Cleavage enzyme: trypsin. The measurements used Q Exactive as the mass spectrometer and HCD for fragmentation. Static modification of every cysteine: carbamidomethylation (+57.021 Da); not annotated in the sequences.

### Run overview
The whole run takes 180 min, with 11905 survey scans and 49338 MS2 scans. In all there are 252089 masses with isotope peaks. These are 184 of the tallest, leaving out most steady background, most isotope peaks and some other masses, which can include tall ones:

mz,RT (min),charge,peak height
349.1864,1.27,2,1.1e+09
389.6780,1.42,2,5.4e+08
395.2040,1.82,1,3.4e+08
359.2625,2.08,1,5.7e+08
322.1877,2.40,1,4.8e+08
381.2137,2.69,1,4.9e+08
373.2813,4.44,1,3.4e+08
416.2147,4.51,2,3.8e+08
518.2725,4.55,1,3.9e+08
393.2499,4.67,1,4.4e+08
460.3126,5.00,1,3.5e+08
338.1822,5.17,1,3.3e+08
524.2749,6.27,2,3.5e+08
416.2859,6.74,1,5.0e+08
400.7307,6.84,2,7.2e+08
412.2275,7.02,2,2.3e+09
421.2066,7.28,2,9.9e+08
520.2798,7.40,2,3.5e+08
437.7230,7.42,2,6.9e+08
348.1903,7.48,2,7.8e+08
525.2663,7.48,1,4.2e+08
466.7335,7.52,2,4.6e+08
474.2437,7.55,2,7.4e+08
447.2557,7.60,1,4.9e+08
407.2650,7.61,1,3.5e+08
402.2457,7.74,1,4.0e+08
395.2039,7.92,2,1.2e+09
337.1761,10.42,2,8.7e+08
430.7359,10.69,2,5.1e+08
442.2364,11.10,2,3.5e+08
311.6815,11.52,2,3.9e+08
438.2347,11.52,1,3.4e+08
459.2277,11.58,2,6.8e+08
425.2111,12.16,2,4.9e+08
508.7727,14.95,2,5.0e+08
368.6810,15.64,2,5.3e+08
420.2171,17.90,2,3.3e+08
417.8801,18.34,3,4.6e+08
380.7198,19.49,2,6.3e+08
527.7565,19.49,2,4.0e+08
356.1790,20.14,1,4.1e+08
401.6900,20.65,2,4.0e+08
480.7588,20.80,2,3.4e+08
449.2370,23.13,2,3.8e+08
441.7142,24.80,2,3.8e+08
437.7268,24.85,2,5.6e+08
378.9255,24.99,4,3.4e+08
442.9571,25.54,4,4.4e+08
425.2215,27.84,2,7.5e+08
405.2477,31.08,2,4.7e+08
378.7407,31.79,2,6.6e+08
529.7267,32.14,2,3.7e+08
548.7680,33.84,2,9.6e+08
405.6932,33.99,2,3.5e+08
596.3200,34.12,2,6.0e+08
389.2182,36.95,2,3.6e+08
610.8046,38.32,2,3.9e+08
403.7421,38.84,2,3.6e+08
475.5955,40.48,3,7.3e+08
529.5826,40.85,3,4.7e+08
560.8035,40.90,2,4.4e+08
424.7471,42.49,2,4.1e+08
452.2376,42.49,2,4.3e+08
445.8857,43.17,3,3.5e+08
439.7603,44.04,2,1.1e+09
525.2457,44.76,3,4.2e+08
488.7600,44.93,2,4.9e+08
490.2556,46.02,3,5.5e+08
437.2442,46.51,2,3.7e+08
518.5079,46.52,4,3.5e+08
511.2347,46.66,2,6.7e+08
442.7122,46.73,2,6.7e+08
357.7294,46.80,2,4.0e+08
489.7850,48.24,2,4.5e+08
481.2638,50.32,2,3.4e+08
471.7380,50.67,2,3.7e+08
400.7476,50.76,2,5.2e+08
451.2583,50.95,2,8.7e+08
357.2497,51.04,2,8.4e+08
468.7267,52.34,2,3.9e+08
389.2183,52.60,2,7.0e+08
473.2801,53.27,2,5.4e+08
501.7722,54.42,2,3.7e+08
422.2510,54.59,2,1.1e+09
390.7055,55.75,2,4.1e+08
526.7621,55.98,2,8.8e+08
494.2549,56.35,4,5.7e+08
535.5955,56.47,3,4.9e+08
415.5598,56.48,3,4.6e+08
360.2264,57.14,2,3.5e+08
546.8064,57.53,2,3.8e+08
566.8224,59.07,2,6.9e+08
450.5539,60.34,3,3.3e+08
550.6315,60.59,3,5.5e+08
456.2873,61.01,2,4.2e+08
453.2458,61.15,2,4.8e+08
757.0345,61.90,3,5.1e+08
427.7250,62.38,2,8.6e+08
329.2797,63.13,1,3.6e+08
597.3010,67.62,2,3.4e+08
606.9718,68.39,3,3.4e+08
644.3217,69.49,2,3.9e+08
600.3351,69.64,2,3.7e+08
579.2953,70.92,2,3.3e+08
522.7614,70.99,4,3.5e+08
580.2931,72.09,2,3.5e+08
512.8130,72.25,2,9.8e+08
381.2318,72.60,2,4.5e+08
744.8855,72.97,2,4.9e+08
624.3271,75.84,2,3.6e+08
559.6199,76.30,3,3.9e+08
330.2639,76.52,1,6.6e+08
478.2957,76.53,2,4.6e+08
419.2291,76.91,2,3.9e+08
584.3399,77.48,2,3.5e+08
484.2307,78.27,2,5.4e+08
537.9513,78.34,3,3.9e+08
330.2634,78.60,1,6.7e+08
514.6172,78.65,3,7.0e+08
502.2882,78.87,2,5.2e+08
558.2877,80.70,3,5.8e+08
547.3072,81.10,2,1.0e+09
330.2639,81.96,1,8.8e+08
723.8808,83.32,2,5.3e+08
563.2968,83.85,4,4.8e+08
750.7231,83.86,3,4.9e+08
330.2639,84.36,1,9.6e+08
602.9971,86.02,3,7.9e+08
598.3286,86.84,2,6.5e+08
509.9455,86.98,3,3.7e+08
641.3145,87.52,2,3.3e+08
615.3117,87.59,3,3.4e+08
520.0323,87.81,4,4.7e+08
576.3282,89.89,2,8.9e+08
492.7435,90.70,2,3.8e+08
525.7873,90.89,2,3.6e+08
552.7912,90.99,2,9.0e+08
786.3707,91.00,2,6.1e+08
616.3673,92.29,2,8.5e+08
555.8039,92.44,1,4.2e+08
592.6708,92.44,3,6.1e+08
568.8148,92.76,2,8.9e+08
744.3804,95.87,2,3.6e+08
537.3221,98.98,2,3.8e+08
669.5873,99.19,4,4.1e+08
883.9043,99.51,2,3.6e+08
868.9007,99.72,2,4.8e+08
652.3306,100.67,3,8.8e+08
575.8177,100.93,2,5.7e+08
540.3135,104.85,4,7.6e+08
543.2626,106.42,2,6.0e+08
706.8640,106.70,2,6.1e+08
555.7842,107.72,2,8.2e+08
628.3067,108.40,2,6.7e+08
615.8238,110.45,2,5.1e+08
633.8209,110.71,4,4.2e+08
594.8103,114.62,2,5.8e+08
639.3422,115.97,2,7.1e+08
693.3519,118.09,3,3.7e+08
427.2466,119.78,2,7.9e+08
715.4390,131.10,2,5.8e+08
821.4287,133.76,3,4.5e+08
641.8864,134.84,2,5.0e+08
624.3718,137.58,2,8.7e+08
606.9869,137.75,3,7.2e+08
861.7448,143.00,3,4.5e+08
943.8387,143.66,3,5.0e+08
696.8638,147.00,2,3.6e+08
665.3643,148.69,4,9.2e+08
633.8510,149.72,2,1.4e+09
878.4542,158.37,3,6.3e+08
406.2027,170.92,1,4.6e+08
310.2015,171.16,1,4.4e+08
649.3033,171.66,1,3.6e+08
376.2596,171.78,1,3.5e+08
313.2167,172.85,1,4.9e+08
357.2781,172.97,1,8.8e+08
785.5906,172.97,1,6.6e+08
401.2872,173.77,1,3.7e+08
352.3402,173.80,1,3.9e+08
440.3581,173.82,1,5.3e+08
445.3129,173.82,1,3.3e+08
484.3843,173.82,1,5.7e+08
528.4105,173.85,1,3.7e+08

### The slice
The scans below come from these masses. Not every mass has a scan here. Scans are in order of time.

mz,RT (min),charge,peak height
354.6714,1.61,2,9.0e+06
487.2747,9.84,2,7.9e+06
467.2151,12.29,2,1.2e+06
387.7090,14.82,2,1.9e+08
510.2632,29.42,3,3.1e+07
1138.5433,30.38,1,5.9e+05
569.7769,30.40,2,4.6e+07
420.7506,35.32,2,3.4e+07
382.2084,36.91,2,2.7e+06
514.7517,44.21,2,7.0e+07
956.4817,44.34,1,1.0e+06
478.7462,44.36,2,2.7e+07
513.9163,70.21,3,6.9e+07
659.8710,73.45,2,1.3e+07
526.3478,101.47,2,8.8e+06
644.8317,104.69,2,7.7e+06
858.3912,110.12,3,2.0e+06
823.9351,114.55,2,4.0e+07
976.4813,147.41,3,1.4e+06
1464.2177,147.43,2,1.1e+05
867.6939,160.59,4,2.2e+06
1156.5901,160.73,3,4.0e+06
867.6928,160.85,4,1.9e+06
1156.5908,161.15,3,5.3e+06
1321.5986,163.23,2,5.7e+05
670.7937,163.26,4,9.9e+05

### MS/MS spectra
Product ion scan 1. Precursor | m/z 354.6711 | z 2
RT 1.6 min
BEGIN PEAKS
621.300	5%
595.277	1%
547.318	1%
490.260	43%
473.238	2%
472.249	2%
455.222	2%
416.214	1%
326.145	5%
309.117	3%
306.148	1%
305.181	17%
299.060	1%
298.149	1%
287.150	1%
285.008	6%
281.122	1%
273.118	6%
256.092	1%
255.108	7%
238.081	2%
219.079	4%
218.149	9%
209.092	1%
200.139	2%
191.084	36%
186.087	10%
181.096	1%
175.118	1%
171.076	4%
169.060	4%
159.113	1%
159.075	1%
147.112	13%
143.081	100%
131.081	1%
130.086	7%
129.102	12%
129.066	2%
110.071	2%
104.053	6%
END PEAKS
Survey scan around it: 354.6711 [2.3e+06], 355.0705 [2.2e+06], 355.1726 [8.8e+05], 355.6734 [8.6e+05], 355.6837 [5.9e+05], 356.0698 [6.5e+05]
Assignment: SMGQSAK (0.90)
Matched peaks: 104.053: Imm-M, 129.102: y1-H2O, 130.086: y1-NH3, 131.081: SA-CO internal, 147.112: y1, 159.075: SA internal, 186.087: GQ internal, 191.084: a2, 200.139: y2-H2O, 218.149: y2, 219.079: b2, 255.108: GQS-H2O internal, 273.118: GQS internal, 305.181: y3, 416.214: y4-NH3, 472.249: y5-H2O, 473.238: y5-NH3, 490.260: y5, 621.300: y6

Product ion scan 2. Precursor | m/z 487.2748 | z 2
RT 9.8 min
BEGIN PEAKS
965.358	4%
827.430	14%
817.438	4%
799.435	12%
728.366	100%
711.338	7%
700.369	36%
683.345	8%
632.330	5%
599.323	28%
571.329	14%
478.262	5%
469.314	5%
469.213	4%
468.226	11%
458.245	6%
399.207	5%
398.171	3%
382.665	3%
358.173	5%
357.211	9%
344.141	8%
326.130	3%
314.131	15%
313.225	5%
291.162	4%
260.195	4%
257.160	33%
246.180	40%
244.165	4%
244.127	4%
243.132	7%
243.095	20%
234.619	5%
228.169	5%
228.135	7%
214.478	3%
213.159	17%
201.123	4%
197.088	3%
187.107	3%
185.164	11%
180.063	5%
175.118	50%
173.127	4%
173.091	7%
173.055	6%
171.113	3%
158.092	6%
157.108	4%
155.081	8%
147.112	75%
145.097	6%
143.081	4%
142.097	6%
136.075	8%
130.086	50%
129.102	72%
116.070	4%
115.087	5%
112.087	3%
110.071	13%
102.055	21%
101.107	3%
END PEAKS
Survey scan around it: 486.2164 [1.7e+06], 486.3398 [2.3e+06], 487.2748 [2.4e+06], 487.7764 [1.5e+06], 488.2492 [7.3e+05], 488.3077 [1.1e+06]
Assignment: RGGQSLEVK (0.90)
Matched peaks: 101.107: Imm-K, 102.055: Imm-E, 112.087: Imm-R-NH3, 129.102: y1-H2O, 130.086: y1-NH3, 147.112: y1, 173.127: SL-CO internal, 201.123: SL internal, 228.169: y2-H2O, 234.619: b5-H2O^2+, 243.132: LE internal, 246.180: y2, 291.162: b6-H2O^2+, 357.211: y3-H2O, 399.207: b4, 468.226: b5-H2O, 469.213: b5-NH3, 571.329: a6, 599.323: b6, 700.369: a7, 711.338: b7-NH3, 728.366: b7, 799.435: y8-H2O, 817.438: y8, 827.430: b8

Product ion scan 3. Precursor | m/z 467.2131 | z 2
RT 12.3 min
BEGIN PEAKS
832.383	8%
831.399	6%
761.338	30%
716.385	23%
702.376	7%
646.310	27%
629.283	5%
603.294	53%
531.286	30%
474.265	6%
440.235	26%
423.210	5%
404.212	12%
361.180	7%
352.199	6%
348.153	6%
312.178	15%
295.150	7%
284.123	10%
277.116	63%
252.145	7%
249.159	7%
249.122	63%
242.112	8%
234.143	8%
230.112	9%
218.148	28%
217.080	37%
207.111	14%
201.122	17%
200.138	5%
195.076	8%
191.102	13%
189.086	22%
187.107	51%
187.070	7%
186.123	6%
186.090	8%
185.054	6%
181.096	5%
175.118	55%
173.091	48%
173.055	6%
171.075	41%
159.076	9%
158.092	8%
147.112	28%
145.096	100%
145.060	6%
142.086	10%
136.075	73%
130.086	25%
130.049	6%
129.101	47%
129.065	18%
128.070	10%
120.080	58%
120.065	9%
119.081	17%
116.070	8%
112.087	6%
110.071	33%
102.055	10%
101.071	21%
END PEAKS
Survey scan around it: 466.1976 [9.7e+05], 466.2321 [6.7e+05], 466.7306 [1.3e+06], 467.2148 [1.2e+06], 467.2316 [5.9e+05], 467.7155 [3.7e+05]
Assignment: TADN[Deamidated]GLGER (0.99)
Matched peaks: 102.055: Imm-E, 112.087: Imm-R-NH3, 145.096: a2, 158.092: y1-NH3, 173.091: b2, 175.118: y1, 361.180: y3, 474.265: y4, 531.286: y5, 629.283: y6-NH3, 646.310: y6, 761.338: y7, 832.383: y8

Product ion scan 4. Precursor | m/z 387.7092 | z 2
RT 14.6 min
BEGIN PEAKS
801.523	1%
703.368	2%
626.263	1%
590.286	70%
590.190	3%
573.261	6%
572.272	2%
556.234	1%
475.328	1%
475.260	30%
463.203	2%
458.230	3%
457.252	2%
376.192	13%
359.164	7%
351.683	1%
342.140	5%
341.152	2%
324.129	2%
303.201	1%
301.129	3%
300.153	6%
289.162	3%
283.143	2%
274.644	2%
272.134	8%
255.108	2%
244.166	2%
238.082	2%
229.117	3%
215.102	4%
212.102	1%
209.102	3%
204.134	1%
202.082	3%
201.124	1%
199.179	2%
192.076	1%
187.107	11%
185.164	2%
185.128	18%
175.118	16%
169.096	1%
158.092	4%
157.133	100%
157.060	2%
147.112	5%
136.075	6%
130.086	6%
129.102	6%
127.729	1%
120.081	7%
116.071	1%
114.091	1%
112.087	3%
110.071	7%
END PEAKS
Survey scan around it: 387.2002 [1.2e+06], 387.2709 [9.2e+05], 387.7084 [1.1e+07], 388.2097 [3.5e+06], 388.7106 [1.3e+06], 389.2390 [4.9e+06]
Assignment: AIDVSNR (0.99)
Matched peaks: 112.087: Imm-R-NH3, 157.133: a2, 158.092: y1-NH3, 169.096: VS-H2O internal, 175.118: y1, 185.128: b2, 187.107: VS internal, 201.124: ID-CO internal, 202.082: SN internal, 215.102: DV internal, 229.117: ID internal, 272.134: y2-NH3, 289.162: y2, 300.153: b3, 359.164: y3-NH3, 376.192: y3, 457.252: y4-H2O, 458.230: y4-NH3, 475.260: y4, 572.272: y5-H2O, 573.261: y5-NH3, 590.286: y5, 703.368: y6

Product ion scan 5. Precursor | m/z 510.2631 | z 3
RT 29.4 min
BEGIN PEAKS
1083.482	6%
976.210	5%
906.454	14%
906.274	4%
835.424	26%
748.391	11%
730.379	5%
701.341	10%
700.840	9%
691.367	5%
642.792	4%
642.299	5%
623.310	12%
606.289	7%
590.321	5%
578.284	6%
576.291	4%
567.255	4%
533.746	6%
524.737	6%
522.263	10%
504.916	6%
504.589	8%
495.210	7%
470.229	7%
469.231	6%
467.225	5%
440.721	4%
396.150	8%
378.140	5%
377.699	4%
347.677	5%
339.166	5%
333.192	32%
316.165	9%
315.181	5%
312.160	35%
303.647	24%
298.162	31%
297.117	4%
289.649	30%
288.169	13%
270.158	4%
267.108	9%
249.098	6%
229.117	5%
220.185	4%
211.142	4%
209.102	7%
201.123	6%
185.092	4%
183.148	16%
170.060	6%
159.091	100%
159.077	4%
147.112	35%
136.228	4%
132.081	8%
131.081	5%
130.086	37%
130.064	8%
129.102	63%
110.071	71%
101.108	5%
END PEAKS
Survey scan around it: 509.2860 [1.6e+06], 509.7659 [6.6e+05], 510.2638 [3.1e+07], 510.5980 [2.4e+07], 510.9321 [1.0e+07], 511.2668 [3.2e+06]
Assignment: no peptide assigned

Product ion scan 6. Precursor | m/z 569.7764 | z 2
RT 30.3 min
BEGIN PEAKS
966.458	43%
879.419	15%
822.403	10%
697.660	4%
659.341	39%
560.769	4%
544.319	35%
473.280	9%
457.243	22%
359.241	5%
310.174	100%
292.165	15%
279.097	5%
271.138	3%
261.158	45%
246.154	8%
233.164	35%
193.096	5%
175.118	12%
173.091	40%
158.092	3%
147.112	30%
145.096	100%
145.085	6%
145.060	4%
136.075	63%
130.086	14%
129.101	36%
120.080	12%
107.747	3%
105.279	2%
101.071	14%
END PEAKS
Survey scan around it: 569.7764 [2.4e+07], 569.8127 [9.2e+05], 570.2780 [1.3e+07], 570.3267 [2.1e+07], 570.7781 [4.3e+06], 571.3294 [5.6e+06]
Assignment: TASGYDANIAR (0.99)
Matched peaks: 136.075: Imm-Y, 145.060: SG internal, 145.096: a2, 158.092: y1-NH3, 173.091: b2, 175.118: y1, 246.154: y2, 279.097: YD internal, 359.241: y3, 473.280: y4, 544.319: y5, 560.769: prec-H2O^2+, 659.341: y6, 822.403: y7, 879.419: y8, 966.458: y9

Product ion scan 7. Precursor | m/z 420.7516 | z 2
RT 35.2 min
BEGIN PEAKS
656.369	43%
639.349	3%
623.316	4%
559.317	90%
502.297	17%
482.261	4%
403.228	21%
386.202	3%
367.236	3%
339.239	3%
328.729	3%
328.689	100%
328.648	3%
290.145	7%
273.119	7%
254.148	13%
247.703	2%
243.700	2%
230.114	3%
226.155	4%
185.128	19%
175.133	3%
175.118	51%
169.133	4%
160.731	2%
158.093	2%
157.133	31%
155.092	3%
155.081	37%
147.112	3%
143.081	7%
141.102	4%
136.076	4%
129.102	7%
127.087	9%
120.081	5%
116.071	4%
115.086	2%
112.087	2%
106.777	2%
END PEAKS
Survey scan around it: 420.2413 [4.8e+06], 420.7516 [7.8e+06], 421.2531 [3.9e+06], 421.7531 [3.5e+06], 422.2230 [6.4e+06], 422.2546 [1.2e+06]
Assignment: IAPGVIDR (0.99)
Matched peaks: 112.087: Imm-R-NH3, 127.087: PG-CO internal, 155.081: PG internal, 157.133: a2, 158.093: y1-NH3, 175.118: y1, 185.128: b2, 254.148: PGV internal, 273.119: y2-NH3, 290.145: y2, 328.689: y6^2+, 386.202: y3-NH3, 403.228: y3, 482.261: PGVID internal, 502.297: y4, 559.317: y5, 639.349: y6-NH3, 656.369: y6

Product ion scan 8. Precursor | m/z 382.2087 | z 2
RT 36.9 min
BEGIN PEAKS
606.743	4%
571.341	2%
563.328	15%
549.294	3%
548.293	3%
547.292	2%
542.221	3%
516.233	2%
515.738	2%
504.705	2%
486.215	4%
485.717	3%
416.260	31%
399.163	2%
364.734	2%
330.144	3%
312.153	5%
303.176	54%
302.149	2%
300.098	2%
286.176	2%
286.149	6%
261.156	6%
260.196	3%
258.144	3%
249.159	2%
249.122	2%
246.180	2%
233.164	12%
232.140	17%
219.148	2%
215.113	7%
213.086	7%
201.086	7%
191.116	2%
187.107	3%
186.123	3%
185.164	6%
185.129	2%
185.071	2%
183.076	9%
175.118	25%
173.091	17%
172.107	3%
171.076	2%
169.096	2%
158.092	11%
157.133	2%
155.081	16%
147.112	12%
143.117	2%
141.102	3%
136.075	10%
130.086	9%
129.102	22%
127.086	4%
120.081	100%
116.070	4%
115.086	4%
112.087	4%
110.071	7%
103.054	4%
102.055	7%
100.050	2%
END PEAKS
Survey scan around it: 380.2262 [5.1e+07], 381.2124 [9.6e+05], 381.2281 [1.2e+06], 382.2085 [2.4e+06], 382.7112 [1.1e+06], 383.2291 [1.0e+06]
Assignment: EAFLAGR (0.99)
Matched peaks: 102.055: a1, 112.087: Imm-R-NH3, 120.081: Imm-F, 157.133: LA-CO internal, 158.092: y1-NH3, 173.091: a2, 175.118: y1, 183.076: b2-H2O, 185.129: LA internal, 201.086: b2, 215.113: y2-NH3, 232.140: y2, 233.164: FL-CO internal, 261.156: FL internal, 286.149: y3-NH3, 303.176: y3, 330.144: b3-H2O, 416.260: y4, 563.328: y5

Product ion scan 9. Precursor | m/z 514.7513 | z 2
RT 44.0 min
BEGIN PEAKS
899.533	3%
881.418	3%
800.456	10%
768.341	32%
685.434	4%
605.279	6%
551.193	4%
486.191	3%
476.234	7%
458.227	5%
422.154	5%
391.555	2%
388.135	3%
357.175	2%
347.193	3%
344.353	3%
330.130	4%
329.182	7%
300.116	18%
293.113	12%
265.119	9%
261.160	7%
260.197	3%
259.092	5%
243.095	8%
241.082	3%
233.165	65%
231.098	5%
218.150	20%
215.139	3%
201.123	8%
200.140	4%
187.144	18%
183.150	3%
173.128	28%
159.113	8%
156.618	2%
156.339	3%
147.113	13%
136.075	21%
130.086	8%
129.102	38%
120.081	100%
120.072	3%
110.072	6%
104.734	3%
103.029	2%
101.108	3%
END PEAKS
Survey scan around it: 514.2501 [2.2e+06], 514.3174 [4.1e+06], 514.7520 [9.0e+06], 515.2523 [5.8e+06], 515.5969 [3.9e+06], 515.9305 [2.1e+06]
Assignment: FIYEEEAK (0.99)
Matched peaks: 101.108: Imm-K, 120.081: Imm-F, 129.102: y1-H2O, 130.086: y1-NH3, 136.075: Imm-Y, 147.113: y1, 200.140: y2-H2O, 201.123: y2-NH3, 218.150: y2, 231.098: EE-CO internal, 233.165: a2, 241.082: EE-H2O internal, 259.092: EE internal, 261.160: b2, 265.119: YE-CO internal, 293.113: YE internal, 329.182: y3-H2O, 330.130: EEA internal, 347.193: y3, 388.135: EEE internal, 422.154: YEE internal, 458.227: y4-H2O, 476.234: y4, 605.279: y5, 768.341: y6, 881.418: y7

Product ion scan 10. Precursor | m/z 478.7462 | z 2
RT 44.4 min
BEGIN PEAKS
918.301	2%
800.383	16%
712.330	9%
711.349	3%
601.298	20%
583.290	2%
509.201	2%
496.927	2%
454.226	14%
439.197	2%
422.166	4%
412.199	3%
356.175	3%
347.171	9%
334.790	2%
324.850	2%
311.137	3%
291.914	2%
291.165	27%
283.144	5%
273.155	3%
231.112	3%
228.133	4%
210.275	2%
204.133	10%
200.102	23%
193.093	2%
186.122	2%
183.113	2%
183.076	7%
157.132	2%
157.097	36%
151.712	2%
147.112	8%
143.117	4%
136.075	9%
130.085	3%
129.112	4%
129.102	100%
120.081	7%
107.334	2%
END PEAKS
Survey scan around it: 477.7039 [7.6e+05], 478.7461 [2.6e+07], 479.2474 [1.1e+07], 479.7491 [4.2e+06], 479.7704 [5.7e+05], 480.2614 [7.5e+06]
Assignment: GVAQFYSGK (0.99)
Matched peaks: 120.081: Imm-F, 129.102: a2, 130.085: y1-NH3, 136.075: Imm-Y, 147.112: y1, 157.097: b2, 186.122: y2-H2O, 200.102: AQ internal, 204.133: y2, 228.133: b3, 273.155: y3-H2O, 283.144: FY-CO internal, 291.165: y3, 311.137: FY internal, 347.171: AQF internal, 356.175: y6-H2O^2+, 439.197: QFY internal, 454.226: y4, 583.290: y5-H2O, 601.298: y5, 711.349: y6-H2O, 712.330: y6-NH3, 800.383: y7

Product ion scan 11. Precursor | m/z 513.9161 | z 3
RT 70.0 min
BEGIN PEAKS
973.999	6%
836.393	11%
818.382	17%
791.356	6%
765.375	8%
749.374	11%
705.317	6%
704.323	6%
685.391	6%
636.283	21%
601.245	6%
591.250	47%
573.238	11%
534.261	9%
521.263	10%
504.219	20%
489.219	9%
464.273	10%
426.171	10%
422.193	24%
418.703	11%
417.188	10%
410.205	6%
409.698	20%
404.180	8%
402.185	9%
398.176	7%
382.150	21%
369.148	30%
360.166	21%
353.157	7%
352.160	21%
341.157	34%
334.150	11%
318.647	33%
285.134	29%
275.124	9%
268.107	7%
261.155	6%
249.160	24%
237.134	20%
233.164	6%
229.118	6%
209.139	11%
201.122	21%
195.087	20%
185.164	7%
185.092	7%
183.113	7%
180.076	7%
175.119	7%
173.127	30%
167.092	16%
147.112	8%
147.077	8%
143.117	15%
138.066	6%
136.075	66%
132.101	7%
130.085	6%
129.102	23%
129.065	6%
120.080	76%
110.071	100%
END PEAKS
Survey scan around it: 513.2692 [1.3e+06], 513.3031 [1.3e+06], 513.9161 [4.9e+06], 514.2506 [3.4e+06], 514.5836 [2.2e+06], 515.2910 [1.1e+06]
Assignment: FHHVDLSISSGHGF (0.99)
Matched peaks: 110.071: Imm-H, 120.080: Imm-F, 167.092: GH-CO internal, 173.127: LS-CO internal, 183.113: LS-H2O internal, 195.087: GH internal, 201.122: LS internal, 209.139: HV-CO internal, 229.118: DL internal, 237.134: HV internal, 275.124: HH internal, 285.134: b2, 318.647: b5^2+, 352.160: HVD internal, 360.166: y3, 369.148: SSGH internal, 404.180: b3-H2O, 409.698: b7-H2O^2+, 417.188: y4, 418.703: b7^2+, 422.193: b3, 489.219: HHVD internal, 504.219: y5, 521.263: b4, 573.238: y6-H2O, 591.250: y6, 636.283: b5, 704.323: y7, 749.374: b6, 791.356: y8, 818.382: b7-H2O, 836.393: b7

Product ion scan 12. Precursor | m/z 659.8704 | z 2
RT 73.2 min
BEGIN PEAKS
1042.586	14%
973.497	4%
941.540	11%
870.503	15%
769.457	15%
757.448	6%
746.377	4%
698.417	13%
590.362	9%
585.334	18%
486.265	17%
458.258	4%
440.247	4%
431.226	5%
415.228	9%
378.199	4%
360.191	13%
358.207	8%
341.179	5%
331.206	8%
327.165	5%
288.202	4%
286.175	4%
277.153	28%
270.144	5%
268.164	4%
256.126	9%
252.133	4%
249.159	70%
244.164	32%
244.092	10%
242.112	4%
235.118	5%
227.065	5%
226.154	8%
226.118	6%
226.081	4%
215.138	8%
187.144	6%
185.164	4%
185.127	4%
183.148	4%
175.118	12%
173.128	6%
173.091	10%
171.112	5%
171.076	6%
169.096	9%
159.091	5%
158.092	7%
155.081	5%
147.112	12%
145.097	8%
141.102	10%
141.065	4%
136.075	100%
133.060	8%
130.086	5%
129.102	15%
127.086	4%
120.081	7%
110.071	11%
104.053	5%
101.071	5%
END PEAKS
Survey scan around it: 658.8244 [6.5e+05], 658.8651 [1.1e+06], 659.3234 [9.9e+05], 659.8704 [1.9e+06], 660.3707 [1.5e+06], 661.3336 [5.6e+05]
Assignment: YLTATALVAGNPK (0.99)
Matched peaks: 129.102: y1-H2O, 130.086: y1-NH3, 136.075: Imm-Y, 145.097: TA-CO internal, 147.112: y1, 155.081: TA-H2O internal, 171.112: VA internal, 173.091: TA internal, 185.127: AL internal, 187.144: LT-CO internal, 215.138: LT internal, 226.154: y2-H2O, 244.164: y2, 249.159: a2, 268.164: LTA-H2O internal, 277.153: b2, 286.175: LTA internal, 341.179: y3-NH3, 358.207: y3, 360.191: b3-H2O, 378.199: b3, 415.228: y4, 431.226: b4-H2O, 486.265: y5, 585.334: y6, 698.417: y7, 769.457: y8, 870.503: y9, 941.540: y10, 1042.586: y11

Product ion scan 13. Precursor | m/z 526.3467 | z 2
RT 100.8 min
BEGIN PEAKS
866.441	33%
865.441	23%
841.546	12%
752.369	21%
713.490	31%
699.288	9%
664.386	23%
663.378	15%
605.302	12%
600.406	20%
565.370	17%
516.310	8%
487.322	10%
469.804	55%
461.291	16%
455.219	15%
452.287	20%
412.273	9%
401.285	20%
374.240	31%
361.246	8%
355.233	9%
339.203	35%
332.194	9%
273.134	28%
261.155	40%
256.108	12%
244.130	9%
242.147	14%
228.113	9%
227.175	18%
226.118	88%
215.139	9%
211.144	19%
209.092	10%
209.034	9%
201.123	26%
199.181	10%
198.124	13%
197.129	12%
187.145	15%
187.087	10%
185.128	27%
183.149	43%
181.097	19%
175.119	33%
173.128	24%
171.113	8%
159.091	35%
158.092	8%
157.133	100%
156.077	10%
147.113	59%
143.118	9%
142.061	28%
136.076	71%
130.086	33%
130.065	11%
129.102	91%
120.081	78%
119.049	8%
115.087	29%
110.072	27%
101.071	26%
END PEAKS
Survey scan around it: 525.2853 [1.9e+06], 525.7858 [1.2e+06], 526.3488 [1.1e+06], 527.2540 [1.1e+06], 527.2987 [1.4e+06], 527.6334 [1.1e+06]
Assignment: LPQILILNK (0.99)
Matched peaks: 101.071: Imm-Q, 129.102: y1-H2O, 130.086: y1-NH3, 147.113: y1, 183.149: a2, 211.144: b2, 244.130: y2-NH3, 261.155: y2, 339.203: b3, 355.233: QIL internal, 374.240: y3, 452.287: b4, 461.291: y8-NH3^2+, 469.804: y8^2+, 487.322: y4, 565.370: b5, 600.406: y5, 713.490: y6, 841.546: y7

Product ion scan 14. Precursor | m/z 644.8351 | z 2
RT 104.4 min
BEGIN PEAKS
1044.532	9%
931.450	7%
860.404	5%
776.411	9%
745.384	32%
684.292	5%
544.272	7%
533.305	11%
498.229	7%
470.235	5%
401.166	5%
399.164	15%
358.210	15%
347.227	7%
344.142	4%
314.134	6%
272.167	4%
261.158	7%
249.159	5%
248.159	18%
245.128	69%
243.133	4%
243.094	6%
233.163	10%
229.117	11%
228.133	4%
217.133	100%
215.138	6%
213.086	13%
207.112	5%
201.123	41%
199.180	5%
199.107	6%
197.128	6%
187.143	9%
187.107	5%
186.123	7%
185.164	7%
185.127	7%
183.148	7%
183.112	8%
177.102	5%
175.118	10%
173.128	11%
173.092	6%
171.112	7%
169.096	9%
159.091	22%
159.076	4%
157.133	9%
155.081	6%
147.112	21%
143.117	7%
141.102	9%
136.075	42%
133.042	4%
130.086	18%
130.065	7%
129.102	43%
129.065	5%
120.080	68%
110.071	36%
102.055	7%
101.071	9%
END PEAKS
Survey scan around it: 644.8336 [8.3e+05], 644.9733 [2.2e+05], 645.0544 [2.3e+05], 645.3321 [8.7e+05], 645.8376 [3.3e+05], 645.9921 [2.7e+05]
Assignment: PFLADPDWVTK (0.99)
Matched peaks: 120.080: Imm-F, 129.102: y1-H2O, 130.086: y1-NH3, 147.112: y1, 157.133: LA-CO internal, 159.091: Imm-W, 173.128: VT-CO internal, 183.112: VT-H2O internal, 185.127: LA internal, 201.123: VT internal, 213.086: DP internal, 217.133: a2, 233.163: FL-CO internal, 245.128: b2, 248.159: y2, 261.158: FL internal, 347.227: y3, 358.210: b3, 399.164: PDW internal, 498.229: PDWV internal, 533.305: y4, 544.272: b5, 745.384: y6, 860.404: y7, 931.450: y8, 1044.532: y9

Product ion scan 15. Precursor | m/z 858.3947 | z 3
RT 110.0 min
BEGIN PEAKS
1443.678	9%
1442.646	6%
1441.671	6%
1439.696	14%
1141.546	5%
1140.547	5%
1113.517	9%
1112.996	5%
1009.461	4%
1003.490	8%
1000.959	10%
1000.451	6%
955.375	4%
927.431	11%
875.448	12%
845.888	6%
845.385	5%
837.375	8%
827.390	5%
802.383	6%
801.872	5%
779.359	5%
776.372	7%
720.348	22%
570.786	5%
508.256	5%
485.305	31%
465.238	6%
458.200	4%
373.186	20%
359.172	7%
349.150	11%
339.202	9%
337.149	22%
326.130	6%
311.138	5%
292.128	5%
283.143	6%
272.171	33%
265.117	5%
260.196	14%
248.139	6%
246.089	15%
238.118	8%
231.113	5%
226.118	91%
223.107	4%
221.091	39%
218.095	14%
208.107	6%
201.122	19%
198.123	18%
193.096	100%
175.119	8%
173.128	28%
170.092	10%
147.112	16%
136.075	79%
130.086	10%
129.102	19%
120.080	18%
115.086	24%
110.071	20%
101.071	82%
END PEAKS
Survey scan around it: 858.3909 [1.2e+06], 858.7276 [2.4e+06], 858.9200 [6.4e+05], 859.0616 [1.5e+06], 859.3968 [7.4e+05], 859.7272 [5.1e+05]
Assignment: GYQPQFYSYPMAHQVCMPQLK (0.99)
Matched peaks: 101.071: Imm-Q, 110.071: Imm-H, 120.080: Imm-F, 129.102: y1-H2O, 130.086: y1-NH3, 136.075: Imm-Y, 147.112: y1, 193.096: a2, 198.123: QP-CO internal, 221.091: b2, 226.118: QP internal, 260.196: y2, 283.143: FY-CO internal, 292.128: YQ internal, 311.138: FY internal, 339.202: PQL internal, 349.150: b3, 373.186: PQF internal, 485.305: y4, 570.786: y9^2+, 720.348: y12^2+, 776.372: y6, 801.872: y13^2+, 845.385: y14^2+, 845.888: y14^2+ isotope, 875.448: y7, 1000.451: y16^2+, 1000.959: y16^2+ isotope, 1003.490: y8, 1140.547: y9, 1141.546: y9 isotope, 1439.696: y12

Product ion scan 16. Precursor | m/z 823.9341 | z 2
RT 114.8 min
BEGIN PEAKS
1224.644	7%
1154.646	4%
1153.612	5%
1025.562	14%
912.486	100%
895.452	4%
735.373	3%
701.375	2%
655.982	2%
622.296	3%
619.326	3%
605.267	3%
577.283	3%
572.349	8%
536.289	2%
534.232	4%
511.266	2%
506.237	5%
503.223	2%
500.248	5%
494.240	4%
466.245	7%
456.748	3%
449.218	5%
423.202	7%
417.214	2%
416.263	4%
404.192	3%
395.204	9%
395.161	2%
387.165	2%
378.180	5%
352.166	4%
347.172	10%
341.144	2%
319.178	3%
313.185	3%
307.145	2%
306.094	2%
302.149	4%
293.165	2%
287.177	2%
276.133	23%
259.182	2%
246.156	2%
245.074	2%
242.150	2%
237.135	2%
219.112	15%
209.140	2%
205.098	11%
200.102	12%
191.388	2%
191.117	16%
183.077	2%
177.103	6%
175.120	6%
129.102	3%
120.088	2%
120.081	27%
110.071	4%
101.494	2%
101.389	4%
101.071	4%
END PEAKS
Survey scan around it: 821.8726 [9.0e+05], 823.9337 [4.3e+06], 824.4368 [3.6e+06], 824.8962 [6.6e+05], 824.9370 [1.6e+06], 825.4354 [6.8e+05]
Assignment: AFGFAQIPNEGVGLAR (0.99)
Matched peaks: 101.071: Imm-Q, 120.081: Imm-F, 175.120: y1, 177.103: FG-CO internal, 191.117: a2, 200.102: AQ internal, 205.098: FG internal, 219.112: b2, 242.150: QI internal, 246.156: y2, 276.133: b3, 313.185: AQI internal, 341.144: PNE internal, 347.172: FAQ internal, 352.166: FGF internal, 395.204: a4, 404.192: GFAQ internal, 416.263: y4, 423.202: b4, 456.748: y9^2+, 466.245: a5, 494.240: b5, 572.349: y6, 605.267: b6-NH3, 622.296: b6, 735.373: b7, 895.452: y9-NH3, 912.486: y9, 1025.562: y10, 1153.612: y11

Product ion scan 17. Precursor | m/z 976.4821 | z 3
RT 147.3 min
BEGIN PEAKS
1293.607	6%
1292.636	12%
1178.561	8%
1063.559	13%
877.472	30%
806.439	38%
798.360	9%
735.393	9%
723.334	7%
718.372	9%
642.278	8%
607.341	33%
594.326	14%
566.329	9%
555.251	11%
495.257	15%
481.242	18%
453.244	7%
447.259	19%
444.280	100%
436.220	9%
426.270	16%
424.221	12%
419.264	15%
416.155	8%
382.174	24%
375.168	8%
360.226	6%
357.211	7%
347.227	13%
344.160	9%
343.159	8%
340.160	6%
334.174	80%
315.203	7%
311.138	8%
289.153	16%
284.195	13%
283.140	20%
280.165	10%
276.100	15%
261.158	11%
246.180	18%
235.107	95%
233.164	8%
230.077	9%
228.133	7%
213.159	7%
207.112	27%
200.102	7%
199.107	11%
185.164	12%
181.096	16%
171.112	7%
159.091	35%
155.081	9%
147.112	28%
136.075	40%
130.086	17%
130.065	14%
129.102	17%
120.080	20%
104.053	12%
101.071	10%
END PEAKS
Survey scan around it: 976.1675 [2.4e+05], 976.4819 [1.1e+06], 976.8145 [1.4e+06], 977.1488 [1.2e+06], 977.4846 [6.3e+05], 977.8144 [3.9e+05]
Assignment: YAVIFPGQGSQSVGMLNDWAAQYPTVK (0.99)
Matched peaks: 101.071: Imm-Q, 104.053: Imm-M, 120.080: Imm-F, 129.102: y1-H2O, 130.086: y1-NH3, 136.075: Imm-Y, 147.112: y1, 155.081: PG internal, 159.091: Imm-W, 171.112: AV internal, 181.096: PT-H2O internal, 185.164: VI-CO internal, 199.107: PT internal, 200.102: AQ internal, 207.112: a2, 213.159: VI internal, 228.133: LN internal, 230.077: ND internal, 233.164: IF-CO internal, 235.107: b2, 246.180: y2, 261.158: IF internal, 283.140: PGQ internal, 284.195: AVI internal, 334.174: b3, 340.160: PGQG internal, 343.159: LND internal, 347.227: y3, 360.226: VIF internal, 375.168: SVGM internal, 416.155: NDW internal, 419.264: a4, 426.270: y4-H2O, 444.280: y4, 447.259: b4, 555.251: PGQGSQ internal, 566.329: a5, 594.326: b5, 607.341: y5, 718.372: y6-NH3, 735.393: y6, 806.439: y7, 877.472: y8, 1063.559: y9

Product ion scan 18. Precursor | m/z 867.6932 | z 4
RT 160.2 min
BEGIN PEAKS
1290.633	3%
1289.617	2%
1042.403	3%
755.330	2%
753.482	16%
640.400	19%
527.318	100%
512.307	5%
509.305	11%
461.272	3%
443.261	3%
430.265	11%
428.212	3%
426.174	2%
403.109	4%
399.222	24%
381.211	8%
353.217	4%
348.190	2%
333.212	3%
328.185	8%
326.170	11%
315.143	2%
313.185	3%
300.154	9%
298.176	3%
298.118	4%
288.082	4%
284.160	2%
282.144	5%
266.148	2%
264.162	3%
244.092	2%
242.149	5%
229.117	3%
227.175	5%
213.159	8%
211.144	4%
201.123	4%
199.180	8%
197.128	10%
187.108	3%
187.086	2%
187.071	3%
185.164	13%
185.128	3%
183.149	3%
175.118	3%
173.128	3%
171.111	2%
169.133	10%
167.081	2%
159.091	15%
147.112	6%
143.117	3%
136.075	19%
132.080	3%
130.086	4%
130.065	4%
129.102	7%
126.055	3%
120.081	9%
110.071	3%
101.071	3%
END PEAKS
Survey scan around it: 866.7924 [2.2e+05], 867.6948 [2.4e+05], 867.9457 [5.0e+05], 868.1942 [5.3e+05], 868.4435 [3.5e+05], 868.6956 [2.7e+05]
Assignment: VIDALQLSDNYGIATPVEWQDGDDVIIPPSVK (0.90)
Matched peaks: 101.071: Imm-Q, 129.102: y1-H2O, 130.086: y1-NH3, 136.075: Imm-Y, 143.117: GI-CO internal, 147.112: y1, 159.091: Imm-W, 169.133: PV-CO internal, 171.111: GI internal, 173.128: LS-CO internal, 183.149: IP-CO internal, 185.128: AL internal, 185.164: a2, 187.071: DA internal, 187.108: SV internal, 197.128: PV internal, 199.180: II-CO internal, 201.123: LS internal, 211.144: IP internal, 213.159: b2, 227.175: II internal, 229.117: ID internal, 242.149: LQ internal, 244.092: QD internal, 264.162: y5^2+, 266.148: PSV-H2O internal, 282.144: PPS internal, 284.160: PSV internal, 288.082: DGD internal, 298.176: TPV internal, 300.154: IDA internal, 313.185: ALQ internal, 315.143: WQ internal, 326.170: PVE internal, 328.185: b3, 333.212: y3, 381.211: b4-H2O, 399.222: b4, 403.109: DGDD internal, 428.212: DALQ internal, 430.265: y4, 509.305: y5-H2O, 512.307: b5, 527.318: y5, 640.400: y6, 753.482: y7, 755.330: PVEWQD internal

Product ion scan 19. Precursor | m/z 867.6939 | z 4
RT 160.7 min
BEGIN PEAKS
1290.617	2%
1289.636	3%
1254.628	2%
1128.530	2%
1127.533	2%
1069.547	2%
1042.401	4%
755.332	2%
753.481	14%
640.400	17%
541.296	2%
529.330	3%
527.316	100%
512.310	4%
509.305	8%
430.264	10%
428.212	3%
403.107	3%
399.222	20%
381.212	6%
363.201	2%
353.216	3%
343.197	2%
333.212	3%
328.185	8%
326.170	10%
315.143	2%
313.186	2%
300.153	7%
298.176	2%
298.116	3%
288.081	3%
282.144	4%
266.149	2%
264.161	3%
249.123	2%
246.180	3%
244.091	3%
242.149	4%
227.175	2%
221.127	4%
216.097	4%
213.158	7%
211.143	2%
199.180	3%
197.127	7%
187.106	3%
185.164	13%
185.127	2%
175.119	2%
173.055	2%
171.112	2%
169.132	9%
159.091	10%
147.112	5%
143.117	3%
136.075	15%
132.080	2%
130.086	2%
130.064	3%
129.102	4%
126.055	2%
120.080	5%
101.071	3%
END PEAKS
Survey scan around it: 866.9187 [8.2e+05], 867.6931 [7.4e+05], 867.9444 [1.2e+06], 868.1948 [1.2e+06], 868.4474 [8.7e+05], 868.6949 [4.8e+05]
Same precursor as scan 18. Recurring here: scan 18's b5, y1, y3, y4, y5, y5^2+, y6 and y7.
Assignment: VIDALQLSDNYGIATPVEWQDGDDVIIPPSVK (0.90)
Matched peaks: 101.071: Imm-Q, 129.102: y1-H2O, 130.086: y1-NH3, 136.075: Imm-Y, 143.117: GI-CO internal, 147.112: y1, 159.091: Imm-W, 169.132: PV-CO internal, 171.112: GI internal, 173.055: DG internal, 185.127: AL internal, 185.164: a2, 187.106: SV internal, 197.127: PV internal, 199.180: II-CO internal, 211.143: IP internal, 213.158: b2, 216.097: QD-CO internal, 227.175: II internal, 242.149: LQ internal, 244.091: QD internal, 246.180: y2, 264.161: y5^2+, 282.144: PPS internal, 288.081: DGD internal, 298.176: TPV internal, 300.153: IDA internal, 313.186: ALQ internal, 315.143: WQ internal, 326.170: PVE internal, 328.185: b3, 333.212: y3, 343.197: GIAT internal, 381.212: b4-H2O, 399.222: b4, 403.107: DGDD internal, 428.212: DALQ internal, 430.264: y4, 509.305: y5-H2O, 512.310: b5, 527.316: y5, 640.400: y6, 753.481: y7, 755.332: PVEWQD internal, 1069.547: b10, 1289.636: b12

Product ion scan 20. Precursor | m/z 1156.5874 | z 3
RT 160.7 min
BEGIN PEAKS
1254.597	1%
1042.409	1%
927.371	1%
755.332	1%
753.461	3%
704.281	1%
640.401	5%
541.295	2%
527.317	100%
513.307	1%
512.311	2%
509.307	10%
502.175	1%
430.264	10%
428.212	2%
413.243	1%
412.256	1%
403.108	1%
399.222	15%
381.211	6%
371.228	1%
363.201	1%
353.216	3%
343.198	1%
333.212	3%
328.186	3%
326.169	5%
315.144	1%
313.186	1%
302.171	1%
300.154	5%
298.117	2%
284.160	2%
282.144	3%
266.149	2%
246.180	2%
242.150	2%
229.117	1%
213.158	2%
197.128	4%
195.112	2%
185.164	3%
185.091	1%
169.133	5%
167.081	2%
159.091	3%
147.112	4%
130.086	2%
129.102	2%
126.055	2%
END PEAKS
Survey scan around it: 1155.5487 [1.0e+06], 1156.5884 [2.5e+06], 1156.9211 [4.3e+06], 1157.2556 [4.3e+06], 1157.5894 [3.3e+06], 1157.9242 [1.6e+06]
The same neutral mass as scan 18, at another charge. The peaks in common include scan 18's b3, b4, b5, y1, y3, y4, y5 and y6.
Assignment: VIDALQLSDNYGIATPVEWQDGDDVIIPPSVK (0.90)
Matched peaks: 129.102: y1-H2O, 130.086: y1-NH3, 147.112: y1, 159.091: Imm-W, 167.081: PS-H2O internal, 169.133: PV-CO internal, 185.091: PS internal, 185.164: a2, 195.112: PP internal, 197.128: PV internal, 213.158: b2, 229.117: ID internal, 242.150: LQ internal, 246.180: y2, 266.149: PSV-H2O internal, 282.144: PPS internal, 284.160: PSV internal, 300.154: IDA internal, 313.186: ALQ internal, 315.144: WQ internal, 326.169: PVE internal, 328.186: b3, 333.212: y3, 343.198: GIAT internal, 371.228: a4, 381.211: b4-H2O, 399.222: b4, 403.108: DGDD internal, 412.256: y4-H2O, 428.212: DALQ internal, 430.264: y4, 509.307: y5-H2O, 512.311: b5, 527.317: y5, 640.401: y6, 755.332: PVEWQD internal

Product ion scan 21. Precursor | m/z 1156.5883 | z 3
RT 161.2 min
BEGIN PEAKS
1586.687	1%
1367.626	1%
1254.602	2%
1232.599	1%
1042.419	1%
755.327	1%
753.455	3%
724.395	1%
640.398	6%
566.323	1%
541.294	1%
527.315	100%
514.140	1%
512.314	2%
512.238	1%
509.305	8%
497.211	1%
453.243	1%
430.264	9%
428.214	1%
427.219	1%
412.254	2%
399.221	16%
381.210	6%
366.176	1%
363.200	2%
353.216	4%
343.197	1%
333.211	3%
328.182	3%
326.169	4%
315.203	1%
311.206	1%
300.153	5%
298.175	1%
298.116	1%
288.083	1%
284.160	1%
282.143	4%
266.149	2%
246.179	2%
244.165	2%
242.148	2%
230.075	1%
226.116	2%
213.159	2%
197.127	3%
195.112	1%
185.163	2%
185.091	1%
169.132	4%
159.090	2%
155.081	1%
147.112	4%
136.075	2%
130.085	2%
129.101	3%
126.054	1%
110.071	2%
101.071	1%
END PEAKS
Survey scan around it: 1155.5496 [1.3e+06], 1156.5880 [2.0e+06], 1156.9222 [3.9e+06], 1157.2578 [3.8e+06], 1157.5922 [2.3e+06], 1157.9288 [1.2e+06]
The same neutral mass as scan 18, in a different charge state. The peaks in common include scan 18's b2, b3, b4, y1, y3, y4, y5 and y6.
Assignment: VIDALQLSDNYGIATPVEWQDGDDVIIPPSVK (0.90)
Matched peaks: 101.071: Imm-Q, 129.101: y1-H2O, 130.085: y1-NH3, 136.075: Imm-Y, 147.112: y1, 159.090: Imm-W, 169.132: PV-CO internal, 185.091: PS internal, 185.163: a2, 195.112: PP internal, 197.127: PV internal, 213.159: b2, 230.075: DN internal, 242.148: LQ internal, 246.179: y2, 266.149: PSV-H2O internal, 282.143: PPS internal, 284.160: PSV internal, 288.083: DGD internal, 298.175: TPV internal, 300.153: IDA internal, 315.203: y3-H2O, 326.169: PVE internal, 328.182: b3, 333.211: y3, 343.197: GIAT internal, 381.210: b4-H2O, 399.221: b4, 412.254: y4-H2O, 427.219: TPVE internal, 428.214: DALQ internal, 430.264: y4, 509.305: y5-H2O, 527.315: y5, 640.398: y6, 755.327: PVEWQD internal, 1232.599: b11

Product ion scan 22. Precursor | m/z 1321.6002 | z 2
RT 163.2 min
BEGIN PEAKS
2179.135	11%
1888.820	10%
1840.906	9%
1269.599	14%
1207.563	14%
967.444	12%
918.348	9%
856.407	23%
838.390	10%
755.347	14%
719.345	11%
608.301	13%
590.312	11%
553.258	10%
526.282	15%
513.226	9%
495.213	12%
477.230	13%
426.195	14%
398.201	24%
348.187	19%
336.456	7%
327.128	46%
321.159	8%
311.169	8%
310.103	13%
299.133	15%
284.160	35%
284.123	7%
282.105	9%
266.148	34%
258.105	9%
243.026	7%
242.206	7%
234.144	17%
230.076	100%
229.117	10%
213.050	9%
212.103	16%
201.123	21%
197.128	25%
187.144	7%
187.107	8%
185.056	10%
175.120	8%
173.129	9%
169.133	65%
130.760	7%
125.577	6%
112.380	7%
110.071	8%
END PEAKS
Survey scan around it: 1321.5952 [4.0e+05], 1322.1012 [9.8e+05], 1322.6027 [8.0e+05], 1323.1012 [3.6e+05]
Assignment: DNPVSLETCIEDVWQHELENSK (0.99)
Matched peaks: 110.071: Imm-H, 169.133: PV-CO internal, 173.129: SL-CO internal, 187.107: VS internal, 197.128: PV internal, 201.123: SL internal, 212.103: NP internal, 213.050: b2-NH3, 230.076: b2, 234.144: y2, 266.148: PVS-H2O internal, 284.160: PVS internal, 299.133: a3, 310.103: b3-NH3, 311.169: NPV internal, 327.128: b3, 348.187: y3, 398.201: a4, 426.195: b4, 477.230: y4, 495.213: b5-H2O, 513.226: b5, 526.282: PVSLE internal, 590.312: y5, 608.301: b6-H2O, 719.345: y6, 755.347: b7, 838.390: b8-H2O, 856.407: b8, 967.444: y8-NH3, 1269.599: y10

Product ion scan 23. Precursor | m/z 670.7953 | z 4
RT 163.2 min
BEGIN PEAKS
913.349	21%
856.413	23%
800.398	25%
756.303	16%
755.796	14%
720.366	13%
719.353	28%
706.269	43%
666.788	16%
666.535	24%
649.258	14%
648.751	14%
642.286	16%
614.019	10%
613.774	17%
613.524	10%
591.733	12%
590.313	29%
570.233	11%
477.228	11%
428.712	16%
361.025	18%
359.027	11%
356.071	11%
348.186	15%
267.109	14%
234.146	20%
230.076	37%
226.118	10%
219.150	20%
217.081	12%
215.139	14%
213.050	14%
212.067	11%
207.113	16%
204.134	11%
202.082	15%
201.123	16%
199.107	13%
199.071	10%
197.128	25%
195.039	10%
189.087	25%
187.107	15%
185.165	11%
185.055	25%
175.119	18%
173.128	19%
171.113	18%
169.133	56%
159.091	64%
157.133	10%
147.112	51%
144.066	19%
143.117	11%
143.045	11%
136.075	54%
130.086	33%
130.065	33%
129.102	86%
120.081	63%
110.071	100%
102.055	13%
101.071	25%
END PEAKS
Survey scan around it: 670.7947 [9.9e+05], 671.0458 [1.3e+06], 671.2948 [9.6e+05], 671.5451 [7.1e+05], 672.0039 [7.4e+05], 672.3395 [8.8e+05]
Assignment: DNPVSLETCIEDVWQHELENSK and a potassium ion in place of a proton (+37.956 Da), position not fixed by the fragments (0.40)
Matched peaks: 101.071: Imm-Q, 102.055: Imm-E, 110.071: Imm-H, 129.102: y1-H2O, 130.086: y1-NH3, 147.112: y1, 159.091: Imm-W, 202.082: a2, 212.067: b2-H2O, 213.050: b2-NH3, 230.076: b2, 234.146: y2, 348.186: y3, 428.712: y7^2+, 477.228: y4, 590.313: y5, 613.524: y20^4+, 613.774: y20^4+ isotope, 614.019: y20^4+ 2nd isotope, 666.535: prec-NH3^4+, 666.788: prec-NH3^4+ isotope, 719.353: y6, 856.413: b8

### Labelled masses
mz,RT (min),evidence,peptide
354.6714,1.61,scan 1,SMGQSAK
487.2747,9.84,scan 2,RGGQSLEVK
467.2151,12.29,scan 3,TADN[Deamidated]GLGER
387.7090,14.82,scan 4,AIDVSNR
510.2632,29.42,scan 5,no label
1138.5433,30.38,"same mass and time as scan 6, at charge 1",TASGYDANIAR
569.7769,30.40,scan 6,TASGYDANIAR
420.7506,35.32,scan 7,IAPGVIDR
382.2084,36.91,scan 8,EAFLAGR
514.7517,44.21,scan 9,FIYEEEAK
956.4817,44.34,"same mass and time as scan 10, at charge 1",GVAQFYSGK
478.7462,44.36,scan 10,GVAQFYSGK
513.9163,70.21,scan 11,FHHVDLSISSGHGF
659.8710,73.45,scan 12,YLTATALVAGNPK
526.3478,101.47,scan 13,LPQILILNK
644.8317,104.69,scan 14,PFLADPDWVTK
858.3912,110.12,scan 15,GYQPQFYSYPMAHQVCMPQLK
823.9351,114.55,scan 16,AFGFAQIPNEGVGLAR
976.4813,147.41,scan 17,YAVIFPGQGSQSVGMLNDWAAQYPTVK
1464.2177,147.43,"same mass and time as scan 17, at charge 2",YAVIFPGQGSQSVGMLNDWAAQYPTVK
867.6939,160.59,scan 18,VIDALQLSDNYGIATPVEWQDGDDVIIPPSVK
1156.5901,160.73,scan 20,VIDALQLSDNYGIATPVEWQDGDDVIIPPSVK
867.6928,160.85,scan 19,VIDALQLSDNYGIATPVEWQDGDDVIIPPSVK
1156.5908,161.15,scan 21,VIDALQLSDNYGIATPVEWQDGDDVIIPPSVK
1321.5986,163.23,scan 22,DNPVSLETCIEDVWQHELENSK
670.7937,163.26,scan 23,"DNPVSLETCIEDVWQHELENSK and a potassium ion in place of a proton (+37.956 Da), position not fixed by the fragments (only a guess)"